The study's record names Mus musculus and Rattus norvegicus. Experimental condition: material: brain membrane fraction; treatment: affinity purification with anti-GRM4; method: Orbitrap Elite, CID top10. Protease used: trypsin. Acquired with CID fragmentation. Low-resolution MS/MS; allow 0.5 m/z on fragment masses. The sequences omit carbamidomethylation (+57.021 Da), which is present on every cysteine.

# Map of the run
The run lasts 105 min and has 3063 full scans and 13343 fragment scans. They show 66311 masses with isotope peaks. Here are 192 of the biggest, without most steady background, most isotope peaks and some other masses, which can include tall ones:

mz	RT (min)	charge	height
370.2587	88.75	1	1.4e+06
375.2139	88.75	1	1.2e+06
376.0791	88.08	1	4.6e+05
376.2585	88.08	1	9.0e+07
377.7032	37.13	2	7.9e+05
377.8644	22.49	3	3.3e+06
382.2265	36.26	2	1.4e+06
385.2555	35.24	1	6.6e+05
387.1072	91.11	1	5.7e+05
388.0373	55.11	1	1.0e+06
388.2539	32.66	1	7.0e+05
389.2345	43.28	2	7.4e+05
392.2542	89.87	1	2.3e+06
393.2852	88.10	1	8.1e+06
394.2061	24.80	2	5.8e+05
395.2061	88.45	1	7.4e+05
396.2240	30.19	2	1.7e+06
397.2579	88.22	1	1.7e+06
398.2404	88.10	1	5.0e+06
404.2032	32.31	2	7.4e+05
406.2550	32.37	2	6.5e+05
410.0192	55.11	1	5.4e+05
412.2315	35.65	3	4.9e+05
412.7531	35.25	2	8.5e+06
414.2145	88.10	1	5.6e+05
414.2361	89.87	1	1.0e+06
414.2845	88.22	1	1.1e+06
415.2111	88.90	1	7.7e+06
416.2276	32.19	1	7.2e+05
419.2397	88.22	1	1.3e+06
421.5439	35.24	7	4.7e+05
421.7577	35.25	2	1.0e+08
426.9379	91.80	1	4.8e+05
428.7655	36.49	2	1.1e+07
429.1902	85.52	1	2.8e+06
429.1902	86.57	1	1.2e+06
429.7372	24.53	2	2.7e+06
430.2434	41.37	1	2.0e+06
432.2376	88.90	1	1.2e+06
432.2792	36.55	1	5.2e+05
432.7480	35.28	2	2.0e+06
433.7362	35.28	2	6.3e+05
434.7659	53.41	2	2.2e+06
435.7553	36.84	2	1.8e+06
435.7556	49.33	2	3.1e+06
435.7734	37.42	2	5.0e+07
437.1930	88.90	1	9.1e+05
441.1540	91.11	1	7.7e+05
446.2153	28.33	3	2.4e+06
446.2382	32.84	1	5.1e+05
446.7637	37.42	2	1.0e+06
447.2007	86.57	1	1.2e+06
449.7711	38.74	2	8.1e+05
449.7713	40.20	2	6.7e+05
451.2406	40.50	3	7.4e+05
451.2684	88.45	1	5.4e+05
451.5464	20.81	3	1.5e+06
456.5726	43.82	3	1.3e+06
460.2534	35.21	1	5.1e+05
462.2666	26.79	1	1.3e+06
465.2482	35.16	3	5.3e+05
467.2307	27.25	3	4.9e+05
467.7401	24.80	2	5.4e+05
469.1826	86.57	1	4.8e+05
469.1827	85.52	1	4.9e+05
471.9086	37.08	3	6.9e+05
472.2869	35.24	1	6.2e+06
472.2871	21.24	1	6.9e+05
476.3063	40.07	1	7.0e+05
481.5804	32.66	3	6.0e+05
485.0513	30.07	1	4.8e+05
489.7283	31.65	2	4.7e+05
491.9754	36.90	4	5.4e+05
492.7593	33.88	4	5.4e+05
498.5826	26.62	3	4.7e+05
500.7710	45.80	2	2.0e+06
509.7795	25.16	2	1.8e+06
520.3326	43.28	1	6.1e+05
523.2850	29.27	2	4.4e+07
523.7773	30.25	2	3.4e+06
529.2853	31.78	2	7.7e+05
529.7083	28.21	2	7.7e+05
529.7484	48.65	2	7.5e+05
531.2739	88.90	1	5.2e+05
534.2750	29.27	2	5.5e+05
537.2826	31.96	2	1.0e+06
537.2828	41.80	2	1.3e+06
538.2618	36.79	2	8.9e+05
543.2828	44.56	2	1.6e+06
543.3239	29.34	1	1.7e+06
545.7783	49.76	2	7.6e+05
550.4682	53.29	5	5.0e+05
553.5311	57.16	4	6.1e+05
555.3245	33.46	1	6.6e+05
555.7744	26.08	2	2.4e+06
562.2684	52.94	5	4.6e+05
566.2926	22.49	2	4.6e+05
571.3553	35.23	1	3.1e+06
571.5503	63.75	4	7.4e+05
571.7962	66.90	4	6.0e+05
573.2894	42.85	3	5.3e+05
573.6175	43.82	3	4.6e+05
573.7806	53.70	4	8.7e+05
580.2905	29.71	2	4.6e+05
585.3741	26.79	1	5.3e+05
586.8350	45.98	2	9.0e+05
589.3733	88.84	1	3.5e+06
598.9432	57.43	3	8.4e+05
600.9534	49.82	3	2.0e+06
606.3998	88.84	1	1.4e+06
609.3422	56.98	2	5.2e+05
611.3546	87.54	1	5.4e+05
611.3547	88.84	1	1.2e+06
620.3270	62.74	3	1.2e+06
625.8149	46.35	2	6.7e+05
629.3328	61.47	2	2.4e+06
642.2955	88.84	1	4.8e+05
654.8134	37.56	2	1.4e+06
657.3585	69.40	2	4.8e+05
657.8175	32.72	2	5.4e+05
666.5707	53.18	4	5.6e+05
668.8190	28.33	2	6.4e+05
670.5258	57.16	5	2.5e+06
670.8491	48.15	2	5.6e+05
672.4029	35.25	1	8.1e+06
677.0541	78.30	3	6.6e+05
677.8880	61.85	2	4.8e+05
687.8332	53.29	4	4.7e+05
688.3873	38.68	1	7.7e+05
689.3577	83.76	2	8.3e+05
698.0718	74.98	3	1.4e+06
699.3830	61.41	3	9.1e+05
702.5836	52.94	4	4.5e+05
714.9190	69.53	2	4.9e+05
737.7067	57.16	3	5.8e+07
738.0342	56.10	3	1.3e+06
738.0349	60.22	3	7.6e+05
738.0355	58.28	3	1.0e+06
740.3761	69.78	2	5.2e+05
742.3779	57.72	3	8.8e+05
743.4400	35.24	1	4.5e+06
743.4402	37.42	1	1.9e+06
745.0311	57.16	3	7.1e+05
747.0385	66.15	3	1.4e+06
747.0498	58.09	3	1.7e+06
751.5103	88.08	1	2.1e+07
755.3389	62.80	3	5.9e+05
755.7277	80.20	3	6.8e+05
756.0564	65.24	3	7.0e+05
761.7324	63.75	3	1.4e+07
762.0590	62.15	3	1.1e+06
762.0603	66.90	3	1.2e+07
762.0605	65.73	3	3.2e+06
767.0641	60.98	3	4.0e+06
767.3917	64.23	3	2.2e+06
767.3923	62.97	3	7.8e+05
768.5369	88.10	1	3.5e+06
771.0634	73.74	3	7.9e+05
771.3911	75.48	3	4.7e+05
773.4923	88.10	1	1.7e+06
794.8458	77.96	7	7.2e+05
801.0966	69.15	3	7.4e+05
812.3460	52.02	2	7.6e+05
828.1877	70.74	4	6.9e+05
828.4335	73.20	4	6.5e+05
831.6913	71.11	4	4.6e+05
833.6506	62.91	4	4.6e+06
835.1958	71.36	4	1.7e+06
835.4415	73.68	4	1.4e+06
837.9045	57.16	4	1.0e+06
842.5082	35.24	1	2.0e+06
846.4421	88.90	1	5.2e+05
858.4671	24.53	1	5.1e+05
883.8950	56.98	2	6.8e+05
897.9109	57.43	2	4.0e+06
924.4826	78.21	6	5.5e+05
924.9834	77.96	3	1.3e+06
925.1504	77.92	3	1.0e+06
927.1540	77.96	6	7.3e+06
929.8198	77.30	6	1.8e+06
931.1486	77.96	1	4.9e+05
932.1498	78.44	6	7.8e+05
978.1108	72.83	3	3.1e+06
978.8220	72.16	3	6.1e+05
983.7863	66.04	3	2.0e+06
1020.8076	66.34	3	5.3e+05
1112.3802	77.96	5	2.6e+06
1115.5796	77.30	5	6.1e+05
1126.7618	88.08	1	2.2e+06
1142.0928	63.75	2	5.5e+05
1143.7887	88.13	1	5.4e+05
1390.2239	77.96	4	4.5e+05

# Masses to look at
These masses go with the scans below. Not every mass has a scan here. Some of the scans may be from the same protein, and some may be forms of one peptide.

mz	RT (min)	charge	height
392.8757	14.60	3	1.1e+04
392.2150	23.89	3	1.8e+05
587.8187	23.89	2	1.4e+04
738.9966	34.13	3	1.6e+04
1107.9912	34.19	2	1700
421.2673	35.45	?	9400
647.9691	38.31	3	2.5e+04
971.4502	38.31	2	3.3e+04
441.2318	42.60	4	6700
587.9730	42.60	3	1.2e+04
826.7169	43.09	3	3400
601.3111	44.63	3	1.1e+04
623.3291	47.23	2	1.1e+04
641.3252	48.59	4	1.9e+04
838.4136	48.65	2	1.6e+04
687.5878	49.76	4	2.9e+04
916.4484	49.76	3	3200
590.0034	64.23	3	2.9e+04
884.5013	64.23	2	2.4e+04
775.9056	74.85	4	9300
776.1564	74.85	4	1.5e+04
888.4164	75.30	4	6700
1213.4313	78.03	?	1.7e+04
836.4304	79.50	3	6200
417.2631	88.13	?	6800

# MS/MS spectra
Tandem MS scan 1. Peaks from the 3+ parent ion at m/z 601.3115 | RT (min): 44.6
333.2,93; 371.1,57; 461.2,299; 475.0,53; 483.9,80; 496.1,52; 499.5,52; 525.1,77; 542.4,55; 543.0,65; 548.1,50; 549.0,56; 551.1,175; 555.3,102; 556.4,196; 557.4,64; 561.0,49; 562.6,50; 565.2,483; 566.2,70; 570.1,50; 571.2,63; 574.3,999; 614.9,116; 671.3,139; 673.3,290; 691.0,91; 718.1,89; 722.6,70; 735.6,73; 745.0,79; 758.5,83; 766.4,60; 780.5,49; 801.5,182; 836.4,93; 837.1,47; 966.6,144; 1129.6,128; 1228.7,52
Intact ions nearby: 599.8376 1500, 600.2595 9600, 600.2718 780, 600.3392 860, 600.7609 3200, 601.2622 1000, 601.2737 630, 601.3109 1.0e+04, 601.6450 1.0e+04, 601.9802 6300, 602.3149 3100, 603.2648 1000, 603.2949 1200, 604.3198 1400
Fragment assignments: y3 = 333.2; y4 = 461.2; y5 = 574.3; y6 = 673.3; y7 = 836.4; y13++ = 745.0; y14++ = 801.5; b9 = 966.6; b9++ = 483.9; b10 = 1129.6; b10++ = 565.2; b11 = 1228.7; b11++ = 614.9; b12++ = 671.3; b13++ = 735.6; b10-H2O++ or y5-H2O = 556.4
Candidate peptides: {"SLISHQDANYVIQSAR": 0.90}
Protein: Low affinity immunoglobulin gamma Fc region receptor III-A (Fcgr3a, Q6XPU4, Rattus norvegicus)

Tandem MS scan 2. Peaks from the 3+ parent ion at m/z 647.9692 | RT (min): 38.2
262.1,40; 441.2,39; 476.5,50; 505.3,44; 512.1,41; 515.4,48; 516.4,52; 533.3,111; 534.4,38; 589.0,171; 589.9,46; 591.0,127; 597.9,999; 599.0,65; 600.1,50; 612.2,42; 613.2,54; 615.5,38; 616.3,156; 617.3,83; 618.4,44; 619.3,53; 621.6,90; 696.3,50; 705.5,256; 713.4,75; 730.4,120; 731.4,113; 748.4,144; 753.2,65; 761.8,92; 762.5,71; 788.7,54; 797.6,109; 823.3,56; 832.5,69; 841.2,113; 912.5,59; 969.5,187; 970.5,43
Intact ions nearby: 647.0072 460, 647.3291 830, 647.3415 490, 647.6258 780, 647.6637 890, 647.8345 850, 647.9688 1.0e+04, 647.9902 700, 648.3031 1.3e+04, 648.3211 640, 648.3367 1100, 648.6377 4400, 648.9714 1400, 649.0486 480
Fragment assignments: y8 = 912.5; y9 = 969.5; y11++ = 597.9; y13++ = 705.5; y14++ = 761.8; y16++ = 841.2; b2 = 262.1; b5 = 533.3; b7 = 748.4; y11-H2O++ = 589.0; b5-H2O = 515.4; b7-H2O = 730.4; b6-H2O or y6-H2O = 616.3; y15++ or y7 = 797.6; b5 13C = 534.4; y9 13C = 970.5
Candidate peptides: {"FNSAITNPQGDYNTNTGK": 0.90}
Protein: Complement C1q subcomponent subunit C (C1qc, P31722, Rattus norvegicus)

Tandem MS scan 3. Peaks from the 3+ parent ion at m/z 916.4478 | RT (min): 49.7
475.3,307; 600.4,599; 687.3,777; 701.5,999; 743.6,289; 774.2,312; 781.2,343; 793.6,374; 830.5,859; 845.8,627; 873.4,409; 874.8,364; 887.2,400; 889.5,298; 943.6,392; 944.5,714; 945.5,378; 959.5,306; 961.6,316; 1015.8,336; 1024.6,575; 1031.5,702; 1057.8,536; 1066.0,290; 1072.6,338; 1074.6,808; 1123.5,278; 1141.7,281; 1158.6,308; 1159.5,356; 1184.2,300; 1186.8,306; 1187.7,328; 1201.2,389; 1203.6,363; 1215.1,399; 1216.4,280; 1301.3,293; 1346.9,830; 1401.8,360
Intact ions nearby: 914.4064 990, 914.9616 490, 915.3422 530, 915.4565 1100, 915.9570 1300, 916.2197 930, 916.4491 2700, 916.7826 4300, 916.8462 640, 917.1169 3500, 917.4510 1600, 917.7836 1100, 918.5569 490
Fragment assignments: y6 = 600.4; y7 = 701.5; y8 = 830.5; y9 = 943.6; y10 = 1057.8; y11 = 1186.8; y19++ = 1031.5; b4 = 475.3; b6 = 687.3; b8 = 873.4; b9 = 944.5; b10 = 1072.6; b11 = 1159.5; b13 = 1401.8; b14++ = 781.2; b15++ = 845.8; b17++ = 959.5; b19++ = 1074.6; b20++ = 1123.5; b21++ = 1158.6; b24++ = 1301.3; b11-H2O = 1141.7; y22++ or b22++ = 1215.1; b9 13C = 945.5
Candidate peptides: {"GNFRPN[+0.9840]GEAKSELCENLETPALATK": 0.90}
Protein: Metabotropic glutamate receptor 4 (Grm4, P31423, Rattus norvegicus)

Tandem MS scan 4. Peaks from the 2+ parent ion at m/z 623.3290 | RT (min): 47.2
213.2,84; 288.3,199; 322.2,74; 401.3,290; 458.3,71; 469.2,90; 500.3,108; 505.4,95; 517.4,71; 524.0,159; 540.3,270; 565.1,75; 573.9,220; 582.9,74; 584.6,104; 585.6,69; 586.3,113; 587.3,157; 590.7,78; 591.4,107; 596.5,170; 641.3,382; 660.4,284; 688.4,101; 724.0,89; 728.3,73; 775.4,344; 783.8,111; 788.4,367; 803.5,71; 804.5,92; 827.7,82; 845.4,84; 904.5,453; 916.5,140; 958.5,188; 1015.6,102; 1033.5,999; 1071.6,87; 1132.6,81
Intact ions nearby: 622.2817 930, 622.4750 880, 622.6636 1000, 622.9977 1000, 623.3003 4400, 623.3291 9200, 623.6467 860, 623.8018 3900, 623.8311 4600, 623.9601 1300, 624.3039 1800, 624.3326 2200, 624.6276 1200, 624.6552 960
Fragment assignments: y2 = 288.3; y3 = 401.3; y4 = 500.3; y5 = 660.4; y6 = 775.4; y7 = 904.5; y8 = 1033.5; y8++ = 517.4; y9++ = 573.9; b2 = 213.2; b5 = 586.3; b7 = 845.4; b8 = 958.5; b9 = 1071.6; y8-H2O = 1015.6; y9-H2O++ = 565.1; b6-H2O = 728.3
Candidate peptides: {"VLEEDCVILR": 0.99}
Protein: Low affinity immunoglobulin gamma Fc region receptor III-A (Fcgr3a, Q6XPU4, Rattus norvegicus)

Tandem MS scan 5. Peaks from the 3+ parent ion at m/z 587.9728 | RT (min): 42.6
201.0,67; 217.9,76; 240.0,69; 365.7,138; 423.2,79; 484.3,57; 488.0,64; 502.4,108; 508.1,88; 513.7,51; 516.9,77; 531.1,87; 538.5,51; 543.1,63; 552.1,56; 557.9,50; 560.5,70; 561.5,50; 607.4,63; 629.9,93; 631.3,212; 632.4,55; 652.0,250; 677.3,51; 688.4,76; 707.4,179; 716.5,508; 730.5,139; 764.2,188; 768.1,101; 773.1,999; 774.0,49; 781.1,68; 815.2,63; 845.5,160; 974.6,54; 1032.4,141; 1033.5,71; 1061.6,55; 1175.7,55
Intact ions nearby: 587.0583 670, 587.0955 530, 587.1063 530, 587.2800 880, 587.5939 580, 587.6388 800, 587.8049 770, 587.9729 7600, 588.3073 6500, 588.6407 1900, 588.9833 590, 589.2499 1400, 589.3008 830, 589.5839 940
Fragment assignments: y4 = 502.4; y5 = 631.3; y6 = 730.5; y6++ = 365.7; y7 = 845.5; y7++ = 423.2; y8 = 974.6; y8++ = 488.0; y9 = 1061.6; y9++ = 531.1; y11++ = 652.0; y12++ = 716.5; y13++ = 773.1; b2 = 217.9; b9 = 1032.4; b9++ = 516.9; y4-H2O = 484.3; y12-H2O++ = 707.4; y13-H2O++ = 764.2; b9-H2O++ or b9-NH3++ = 508.1; y5 13C = 632.4; b9 13C = 1033.5
Candidate peptides: {"GCIEKLSEDVEQVKK": 0.99}
Protein: Syntaxin-1B (Stx1b, P61264, Mus musculus)

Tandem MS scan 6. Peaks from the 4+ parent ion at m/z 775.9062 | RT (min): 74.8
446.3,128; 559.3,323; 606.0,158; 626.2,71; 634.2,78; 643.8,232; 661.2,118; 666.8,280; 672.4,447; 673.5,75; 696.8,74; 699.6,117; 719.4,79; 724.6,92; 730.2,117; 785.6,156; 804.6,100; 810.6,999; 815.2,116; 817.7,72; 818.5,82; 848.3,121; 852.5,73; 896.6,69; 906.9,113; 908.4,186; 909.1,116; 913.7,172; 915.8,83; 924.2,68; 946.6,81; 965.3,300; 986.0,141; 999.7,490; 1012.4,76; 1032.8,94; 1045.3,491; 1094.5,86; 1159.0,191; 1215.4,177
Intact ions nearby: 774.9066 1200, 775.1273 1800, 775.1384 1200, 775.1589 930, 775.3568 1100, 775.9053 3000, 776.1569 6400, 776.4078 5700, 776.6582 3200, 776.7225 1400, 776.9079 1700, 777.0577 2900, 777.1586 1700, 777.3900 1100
Fragment assignments: y4 = 446.3; y5 = 559.3; y6 = 672.4; y7 = 785.6; y8 = 913.7; b16++ = 908.4; b16+++ = 606.0; b17++ = 965.3; b18++ = 1045.3; b19++ = 1094.5; b19+++ = 730.2; b20++ = 1159.0; b21++ = 1215.4; b21+++ = 810.6; b22+++ = 848.3; y8-NH3 = 896.6; b17+++ or y11++ = 643.8; y6 13C = 673.5
Candidate peptides: {"VPGLYYFVHHTSQTANLCVQLLLNNAK": 0.90}
Protein: Complement C1q subcomponent subunit C (C1qc, P31722, Rattus norvegicus)

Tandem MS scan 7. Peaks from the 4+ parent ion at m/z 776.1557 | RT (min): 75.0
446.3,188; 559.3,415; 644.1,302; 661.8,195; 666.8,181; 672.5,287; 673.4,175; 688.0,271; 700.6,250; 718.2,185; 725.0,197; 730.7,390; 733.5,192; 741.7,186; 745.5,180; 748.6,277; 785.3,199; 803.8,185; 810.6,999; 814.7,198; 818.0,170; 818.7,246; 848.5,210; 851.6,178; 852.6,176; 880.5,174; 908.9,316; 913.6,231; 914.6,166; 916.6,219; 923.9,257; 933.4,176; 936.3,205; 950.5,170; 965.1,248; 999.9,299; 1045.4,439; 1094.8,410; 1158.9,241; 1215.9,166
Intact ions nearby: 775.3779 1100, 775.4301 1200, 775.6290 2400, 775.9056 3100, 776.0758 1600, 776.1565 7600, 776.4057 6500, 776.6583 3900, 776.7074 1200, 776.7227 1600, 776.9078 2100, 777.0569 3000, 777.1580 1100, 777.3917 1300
Fragment assignments: y4 = 446.3; y5 = 559.3; y6 = 672.5; y7 = 785.3; y8 = 913.6; y12++ = 700.6; b15++ = 851.6; b16++ = 908.9; b17++ = 965.1; b18++ = 1045.4; b19++ = 1094.8; b20++ = 1158.9; b21+++ = 810.6; y8 13C = 914.6
Candidate peptides: {"VPGLYYFVHHTSQTANLCVQLLLNNAK isolated at M+1": 0.80, "VPGLYYFVHHTSQTAN[+0.9840]LCVQLLLNNAK": 0.05}
Protein: Complement C1q subcomponent subunit C (C1qc, P31722, Rattus norvegicus)

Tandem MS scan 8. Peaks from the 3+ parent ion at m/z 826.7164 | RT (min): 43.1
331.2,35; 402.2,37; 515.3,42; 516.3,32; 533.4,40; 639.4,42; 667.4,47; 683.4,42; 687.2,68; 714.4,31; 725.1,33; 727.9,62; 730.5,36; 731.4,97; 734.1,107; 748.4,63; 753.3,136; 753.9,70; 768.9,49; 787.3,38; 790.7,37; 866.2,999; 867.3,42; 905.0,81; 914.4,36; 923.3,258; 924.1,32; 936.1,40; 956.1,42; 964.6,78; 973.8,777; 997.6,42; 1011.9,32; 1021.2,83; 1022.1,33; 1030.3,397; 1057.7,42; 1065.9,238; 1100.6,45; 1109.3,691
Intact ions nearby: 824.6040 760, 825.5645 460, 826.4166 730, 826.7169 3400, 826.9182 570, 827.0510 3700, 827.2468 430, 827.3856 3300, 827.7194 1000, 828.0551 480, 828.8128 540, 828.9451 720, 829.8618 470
Against scan 2, the neutral mass is about 536.24 Da heavier. Recurring here: that scan's b5 and b7. Moved by the same mass, divided by the ion's charge: that scan's y11++ to 866.2 (y15++ here), y13++ to 973.8 (y17++ here), y16++ to 1109.3 (y20++ here).
Fragment assignments: y5 = 683.4; y11++ = 667.4; y12++ = 725.1; y15++ = 866.2; y16++ = 923.3; y17++ = 973.8; y19++ = 1065.9; y20++ = 1109.3; b5 = 533.4; b7 = 748.4; y18-H2O++ = 1021.2; b3-H2O = 331.2; b4-H2O = 402.2; b5-H2O = 515.3; b7-NH3 = 731.4; y20-H2O+++ or y20-NH3+++ = 734.1; y13++ or b14-H2O++ = 753.3; y18++ or b10 = 1030.3
Candidate peptides: {"FNSAITNPQGDYNTNTGKFTCK": 0.90}
Protein: Complement C1q subcomponent subunit C (C1qc, P31722, Rattus norvegicus)

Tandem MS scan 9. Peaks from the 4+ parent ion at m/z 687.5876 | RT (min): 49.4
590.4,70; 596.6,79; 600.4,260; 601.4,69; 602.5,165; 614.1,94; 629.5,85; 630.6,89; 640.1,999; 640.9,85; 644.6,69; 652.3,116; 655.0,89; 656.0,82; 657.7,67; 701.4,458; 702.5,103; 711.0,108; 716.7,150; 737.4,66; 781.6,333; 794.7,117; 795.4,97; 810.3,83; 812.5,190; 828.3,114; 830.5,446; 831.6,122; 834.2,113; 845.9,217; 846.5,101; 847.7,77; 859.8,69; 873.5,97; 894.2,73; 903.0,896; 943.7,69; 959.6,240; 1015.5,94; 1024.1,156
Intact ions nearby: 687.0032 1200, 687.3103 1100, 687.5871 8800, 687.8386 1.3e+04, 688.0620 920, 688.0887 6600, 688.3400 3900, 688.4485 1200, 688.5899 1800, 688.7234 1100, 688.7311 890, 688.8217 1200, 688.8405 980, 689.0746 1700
Same neutral mass as scan 3, at another charge and at about the same time. The peaks in common include scan 3's b8, b14++, b15++, b17++, y6, y7, y8 and y9.
Fragment assignments: y6 = 600.4; y7 = 701.4; y8 = 830.5; y9 = 943.7; y23+++ = 859.8; b8 = 873.5; b14++ = 781.6; b15++ = 845.9; b17++ = 959.6; b17+++ = 640.1; b18++ = 1024.1; y8-H2O = 812.5; y6 13C = 601.4; y7 13C = 702.5; y8 13C = 831.6
Candidate peptides: {"GNFRPN[+0.9840]GEAKSELCENLETPALATK": 0.70, "GN[+0.9840]FRPNGEAKSELCENLETPALATK": 0.15}
Too few site-determining ions to place the modification firmly.
Protein: Metabotropic glutamate receptor 4 (Grm4, P31423, Rattus norvegicus)

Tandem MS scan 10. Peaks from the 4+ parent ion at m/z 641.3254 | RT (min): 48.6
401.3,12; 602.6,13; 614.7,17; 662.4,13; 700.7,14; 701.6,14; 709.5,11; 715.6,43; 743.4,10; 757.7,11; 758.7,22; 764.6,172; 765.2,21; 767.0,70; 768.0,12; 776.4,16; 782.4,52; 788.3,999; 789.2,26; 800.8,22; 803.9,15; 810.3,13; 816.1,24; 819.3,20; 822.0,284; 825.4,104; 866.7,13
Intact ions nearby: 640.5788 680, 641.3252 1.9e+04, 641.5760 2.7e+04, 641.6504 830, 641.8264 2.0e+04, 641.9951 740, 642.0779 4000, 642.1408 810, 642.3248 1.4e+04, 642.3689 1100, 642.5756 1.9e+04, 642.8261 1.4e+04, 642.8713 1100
Fragment assignments: no assignments
Candidate peptides: not identified

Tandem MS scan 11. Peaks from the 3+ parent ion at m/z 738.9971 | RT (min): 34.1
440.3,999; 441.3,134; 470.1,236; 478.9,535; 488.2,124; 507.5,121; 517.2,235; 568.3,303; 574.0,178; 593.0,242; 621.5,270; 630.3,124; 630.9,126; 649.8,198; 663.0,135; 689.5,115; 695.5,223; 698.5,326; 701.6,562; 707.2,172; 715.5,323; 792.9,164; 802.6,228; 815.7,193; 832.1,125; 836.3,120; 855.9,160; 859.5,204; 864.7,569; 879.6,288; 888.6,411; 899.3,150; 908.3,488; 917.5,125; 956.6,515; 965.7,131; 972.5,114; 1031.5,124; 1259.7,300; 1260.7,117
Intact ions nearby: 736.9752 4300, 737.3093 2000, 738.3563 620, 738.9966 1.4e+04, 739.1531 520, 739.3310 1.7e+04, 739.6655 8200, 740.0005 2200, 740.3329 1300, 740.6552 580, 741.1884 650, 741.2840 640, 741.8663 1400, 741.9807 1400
Fragment assignments: y4 = 440.3; y5 = 568.3; y6 = 715.5; y7 = 802.6; y8 = 859.5; y9 = 956.6; y9++ = 478.9; y15++ = 649.8; y17++ = 792.9; y18++ = 836.3; y19++ = 864.7; y20++ = 908.3; y21++ = 965.7; y22+++ = 663.0; y23+++ = 701.6; b5 = 488.2; b9 = 917.5; b11 = 1031.5; b15 = 1259.7; b15++ = 630.3; b20++ = 888.6; b22++ = 972.5; b20-H2O++ = 879.6; y13++ or b14-H2O++ = 593.0; y14++ or b15-H2O++ = 621.5; b17-H2O++ or y6-NH3 = 698.5; y4 13C = 441.3; b15 13C = 1260.7
Candidate peptides: {"[+42.0106]-ADGDSGSERGGGGGGPGSFQPAPR": 0.99}
Protein: Purine rich element binding protein B (ENSRNOG00000062895, A0A8I5ZNK4, Rattus norvegicus)

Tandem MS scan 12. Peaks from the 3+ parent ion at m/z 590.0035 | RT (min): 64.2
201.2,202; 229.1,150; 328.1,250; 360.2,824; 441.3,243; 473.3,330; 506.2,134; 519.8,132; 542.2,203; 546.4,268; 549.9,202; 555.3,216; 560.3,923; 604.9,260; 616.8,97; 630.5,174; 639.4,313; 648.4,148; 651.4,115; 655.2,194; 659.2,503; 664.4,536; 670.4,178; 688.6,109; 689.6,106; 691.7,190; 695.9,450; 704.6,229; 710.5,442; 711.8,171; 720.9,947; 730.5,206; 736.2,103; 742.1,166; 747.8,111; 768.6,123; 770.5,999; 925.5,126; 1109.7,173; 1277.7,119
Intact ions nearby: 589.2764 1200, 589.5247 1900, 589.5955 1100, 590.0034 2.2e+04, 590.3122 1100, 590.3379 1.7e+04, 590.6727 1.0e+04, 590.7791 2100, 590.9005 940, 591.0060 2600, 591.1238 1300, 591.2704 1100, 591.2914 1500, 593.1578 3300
Fragment assignments: y3 = 360.2; y4 = 473.3; y5 = 560.3; y6 = 659.2; y7 = 730.5; y10++ = 506.2; y11++ = 549.9; y13++ = 664.4; y14++ = 720.9; y15++ = 770.5; b2 = 229.1; b3 = 328.1; b4 = 441.3; b6 = 670.4; b9 = 925.5; b10++ = 519.8; b11 = 1109.7; b11++ = 555.3; b13++ = 648.4; b11-H2O++ = 546.4; b13-H2O = 1277.7; b13-H2O++ = 639.4; b14-H2O++ = 695.9; a2 = 201.2; b5 or y5-H2O = 542.2; b12++ or y12-H2O++ = 604.9
Candidate peptides: {"DIVLTQSPALAVSLGQR": 0.99}
Protein: RCG53373 (rCG_53373, A6KMZ1, Rattus norvegicus)

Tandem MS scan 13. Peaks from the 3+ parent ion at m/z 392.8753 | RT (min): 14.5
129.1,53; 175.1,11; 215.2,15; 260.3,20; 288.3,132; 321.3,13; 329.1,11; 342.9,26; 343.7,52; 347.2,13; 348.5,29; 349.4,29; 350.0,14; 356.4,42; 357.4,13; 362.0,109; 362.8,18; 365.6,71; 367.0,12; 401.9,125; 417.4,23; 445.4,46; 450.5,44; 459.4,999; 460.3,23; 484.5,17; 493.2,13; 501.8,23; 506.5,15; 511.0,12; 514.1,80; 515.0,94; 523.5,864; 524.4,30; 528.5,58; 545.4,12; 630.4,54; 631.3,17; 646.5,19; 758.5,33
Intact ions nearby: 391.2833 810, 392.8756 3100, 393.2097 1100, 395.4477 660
Fragment assignments: y2 = 288.3; y3 = 417.4; y6++ = 401.9; y7++ = 459.4; y8++ = 523.5; b7++ = 445.4; b8++ = 501.8; y7-H2O++ = 450.5
Candidate peptides: {"MKDRTQELR": 0.99}
Protein: Syntaxin-1B (Stx1b, P61264, Mus musculus) (or a close relative)

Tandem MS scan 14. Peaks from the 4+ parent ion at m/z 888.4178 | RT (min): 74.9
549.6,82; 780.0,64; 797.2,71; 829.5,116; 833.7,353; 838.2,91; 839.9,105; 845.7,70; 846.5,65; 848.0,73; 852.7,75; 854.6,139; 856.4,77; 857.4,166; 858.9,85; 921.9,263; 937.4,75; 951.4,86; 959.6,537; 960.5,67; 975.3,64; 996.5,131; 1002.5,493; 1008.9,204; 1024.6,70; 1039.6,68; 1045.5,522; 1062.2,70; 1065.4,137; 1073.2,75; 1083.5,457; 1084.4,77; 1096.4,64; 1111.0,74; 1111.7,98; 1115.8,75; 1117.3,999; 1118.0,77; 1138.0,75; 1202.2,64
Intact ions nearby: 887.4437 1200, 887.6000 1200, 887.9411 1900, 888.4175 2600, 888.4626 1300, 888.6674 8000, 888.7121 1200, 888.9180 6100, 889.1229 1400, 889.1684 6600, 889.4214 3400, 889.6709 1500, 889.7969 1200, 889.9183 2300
Fragment assignments: y19++ = 1065.4; y24+++ = 921.9; y25+++ = 959.6; y26+++ = 1002.5; y27+++ = 1045.5; y28+++ = 1083.5; y29+++ = 1117.3; b15++ = 848.0; b18++ = 996.5; y8-NH3 = 951.4; b20-H2O++ = 1111.7
Candidate peptides: {"TTTNEELEDM[+15.9949]LESGKLAIFTDDIKMDSQMTK": 0.70, "TTTNEELEDMLESGKLAIFTDDIKMDSQM[+15.9949]TK": 0.10, "TTTNEELEDMLESGKLAIFTDDIKM[+15.9949]DSQMTK": 0.10}
Too few site-determining ions to place the modification firmly.
Protein: Syntaxin-1B (Stx1b, P61264, Mus musculus)

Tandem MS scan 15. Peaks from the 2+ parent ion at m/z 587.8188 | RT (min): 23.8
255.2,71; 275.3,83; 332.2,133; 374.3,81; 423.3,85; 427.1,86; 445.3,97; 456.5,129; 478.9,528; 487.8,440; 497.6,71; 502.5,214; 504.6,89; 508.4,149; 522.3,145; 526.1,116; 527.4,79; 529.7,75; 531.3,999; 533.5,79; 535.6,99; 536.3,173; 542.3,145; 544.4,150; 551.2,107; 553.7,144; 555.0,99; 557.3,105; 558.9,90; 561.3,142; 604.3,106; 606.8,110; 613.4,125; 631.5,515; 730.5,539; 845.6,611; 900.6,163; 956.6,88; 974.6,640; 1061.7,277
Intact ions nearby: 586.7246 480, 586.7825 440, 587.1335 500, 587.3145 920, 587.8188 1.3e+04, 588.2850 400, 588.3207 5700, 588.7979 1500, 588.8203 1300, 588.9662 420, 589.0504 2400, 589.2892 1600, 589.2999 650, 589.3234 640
Relative to scan 5, this peptide measures about 587.27 Da lighter. The peaks in common include scan 5's y5, y6, y7, y7++, y8, y8++, y9 and y9++. Shifted by that mass: that scan's b9 to 445.3 (b4 here).
Fragment assignments: y2 = 275.3; y3 = 374.3; y4 = 502.5; y5 = 631.5; y6 = 730.5; y7 = 845.6; y7++ = 423.3; y8 = 974.6; y8++ = 487.8; y9 = 1061.7; y9++ = 531.3; b4 = 445.3; b5 = 544.4; b8 = 900.6; y5-H2O = 613.4; y8-H2O = 956.6; y8-H2O++ = 478.9; b5-NH3 = 527.4
Candidate peptides: {"LSEDVEQVKK": 0.99}
Protein: Syntaxin-1B (Stx1b, P61264, Mus musculus)

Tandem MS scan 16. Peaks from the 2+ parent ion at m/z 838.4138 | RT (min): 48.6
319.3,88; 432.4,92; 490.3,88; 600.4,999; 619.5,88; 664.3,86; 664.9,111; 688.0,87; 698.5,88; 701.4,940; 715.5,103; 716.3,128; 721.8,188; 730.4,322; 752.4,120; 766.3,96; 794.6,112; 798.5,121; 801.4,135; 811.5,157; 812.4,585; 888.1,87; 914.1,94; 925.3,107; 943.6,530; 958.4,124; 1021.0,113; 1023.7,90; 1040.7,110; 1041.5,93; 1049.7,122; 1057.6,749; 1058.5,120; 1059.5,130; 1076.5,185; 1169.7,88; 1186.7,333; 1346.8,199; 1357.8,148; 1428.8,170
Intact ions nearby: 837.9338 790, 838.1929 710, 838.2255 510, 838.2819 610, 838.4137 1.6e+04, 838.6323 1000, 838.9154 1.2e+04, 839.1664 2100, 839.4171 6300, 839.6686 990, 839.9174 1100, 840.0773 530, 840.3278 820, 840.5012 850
Against scan 3, this peptide measures about 1071.51 Da lighter. The peaks in common include that scan's y6, y7, y9, y10 and y11.
Fragment assignments: y3 = 319.3; y4 = 432.4; y6 = 600.4; y7 = 701.4; y9 = 943.6; y10 = 1057.6; y11 = 1186.7; y12 = 1346.8; y13++ = 730.4; b4 = 490.3; b9 = 1076.5; b12 = 1357.8; b13 = 1428.8; y11-NH3 = 1169.7; y12-H2O++ = 664.9; b6-H2O = 715.5; b6-NH3 = 716.3; b8-NH3 = 958.4; b9-NH3 = 1059.5
Candidate peptides: {"SELCENLETPALATK": 0.99}
Protein: Metabotropic glutamate receptor 4 (Grm4, P31423, Rattus norvegicus)

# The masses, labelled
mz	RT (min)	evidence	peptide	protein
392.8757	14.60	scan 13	MKDRTQELR	Stx1b (or a close relative)
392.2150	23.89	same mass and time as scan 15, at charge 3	LSEDVEQVKK	Stx1b
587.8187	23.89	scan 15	LSEDVEQVKK	Stx1b
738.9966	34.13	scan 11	[+42.0106]-ADGDSGSERGGGGGGPGSFQPAPR	Purine rich element binding protein B (A0A8I5ZNK4)
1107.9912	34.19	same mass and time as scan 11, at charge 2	[+42.0106]-ADGDSGSERGGGGGGPGSFQPAPR	Purine rich element binding protein B (A0A8I5ZNK4)
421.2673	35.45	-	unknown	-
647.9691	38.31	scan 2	FNSAITNPQGDYNTNTGK	C1qc
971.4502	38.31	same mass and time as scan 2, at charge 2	FNSAITNPQGDYNTNTGK	C1qc
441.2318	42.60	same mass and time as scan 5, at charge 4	GCIEKLSEDVEQVKK	Stx1b
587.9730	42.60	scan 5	GCIEKLSEDVEQVKK	Stx1b
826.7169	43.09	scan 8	FNSAITNPQGDYNTNTGKFTCK	C1qc
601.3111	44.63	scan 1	SLISHQDANYVIQSAR	Fcgr3a
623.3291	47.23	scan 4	VLEEDCVILR	Fcgr3a
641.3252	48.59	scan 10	unknown	-
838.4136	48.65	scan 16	SELCENLETPALATK	Grm4
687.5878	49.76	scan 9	GNFRPN[+0.9840]GEAKSELCENLETPALATK (site uncertain)	Grm4
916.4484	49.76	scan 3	GNFRPN[+0.9840]GEAKSELCENLETPALATK	Grm4
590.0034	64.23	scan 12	DIVLTQSPALAVSLGQR	RCG53373 (A6KMZ1)
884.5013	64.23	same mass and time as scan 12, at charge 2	DIVLTQSPALAVSLGQR	RCG53373 (A6KMZ1)
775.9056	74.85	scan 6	VPGLYYFVHHTSQTANLCVQLLLNNAK	C1qc
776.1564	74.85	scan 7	VPGLYYFVHHTSQTANLCVQLLLNNAK isolated at M+1 (modification uncertain)	C1qc
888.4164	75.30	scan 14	TTTNEELEDM[+15.9949]LESGKLAIFTDDIKMDSQMTK (site uncertain)	Stx1b
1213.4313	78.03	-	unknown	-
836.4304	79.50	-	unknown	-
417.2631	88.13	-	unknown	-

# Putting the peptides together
- Scans 1 and 4: 2 peptides of Low affinity immunoglobulin gamma Fc region receptor III-A (Fcgr3a, Q6XPU4, Rattus norvegicus). These scans cover residues 36-45 and 64-79 of its 249 residues.
- Scans 2, 6, 7 and 8: 3 peptides of Complement C1q subcomponent subunit C (C1qc, P31722, Rattus norvegicus). These scans cover residues 140-188 of its 245 residues.
- Scans 3, 9 and 16: 2 peptides of Metabotropic glutamate receptor 4 (Grm4, P31423, Rattus norvegicus). These scans cover residues 877-901 of its 912 residues.
- Scans 5, 13, 14 and 15: 4 peptides of Syntaxin-1B (Stx1b, P61264, Mus musculus). These scans cover residues 1-9, 41-55 and 158-188 of its 288 residues. 1 of the peptides could also come from a close relative.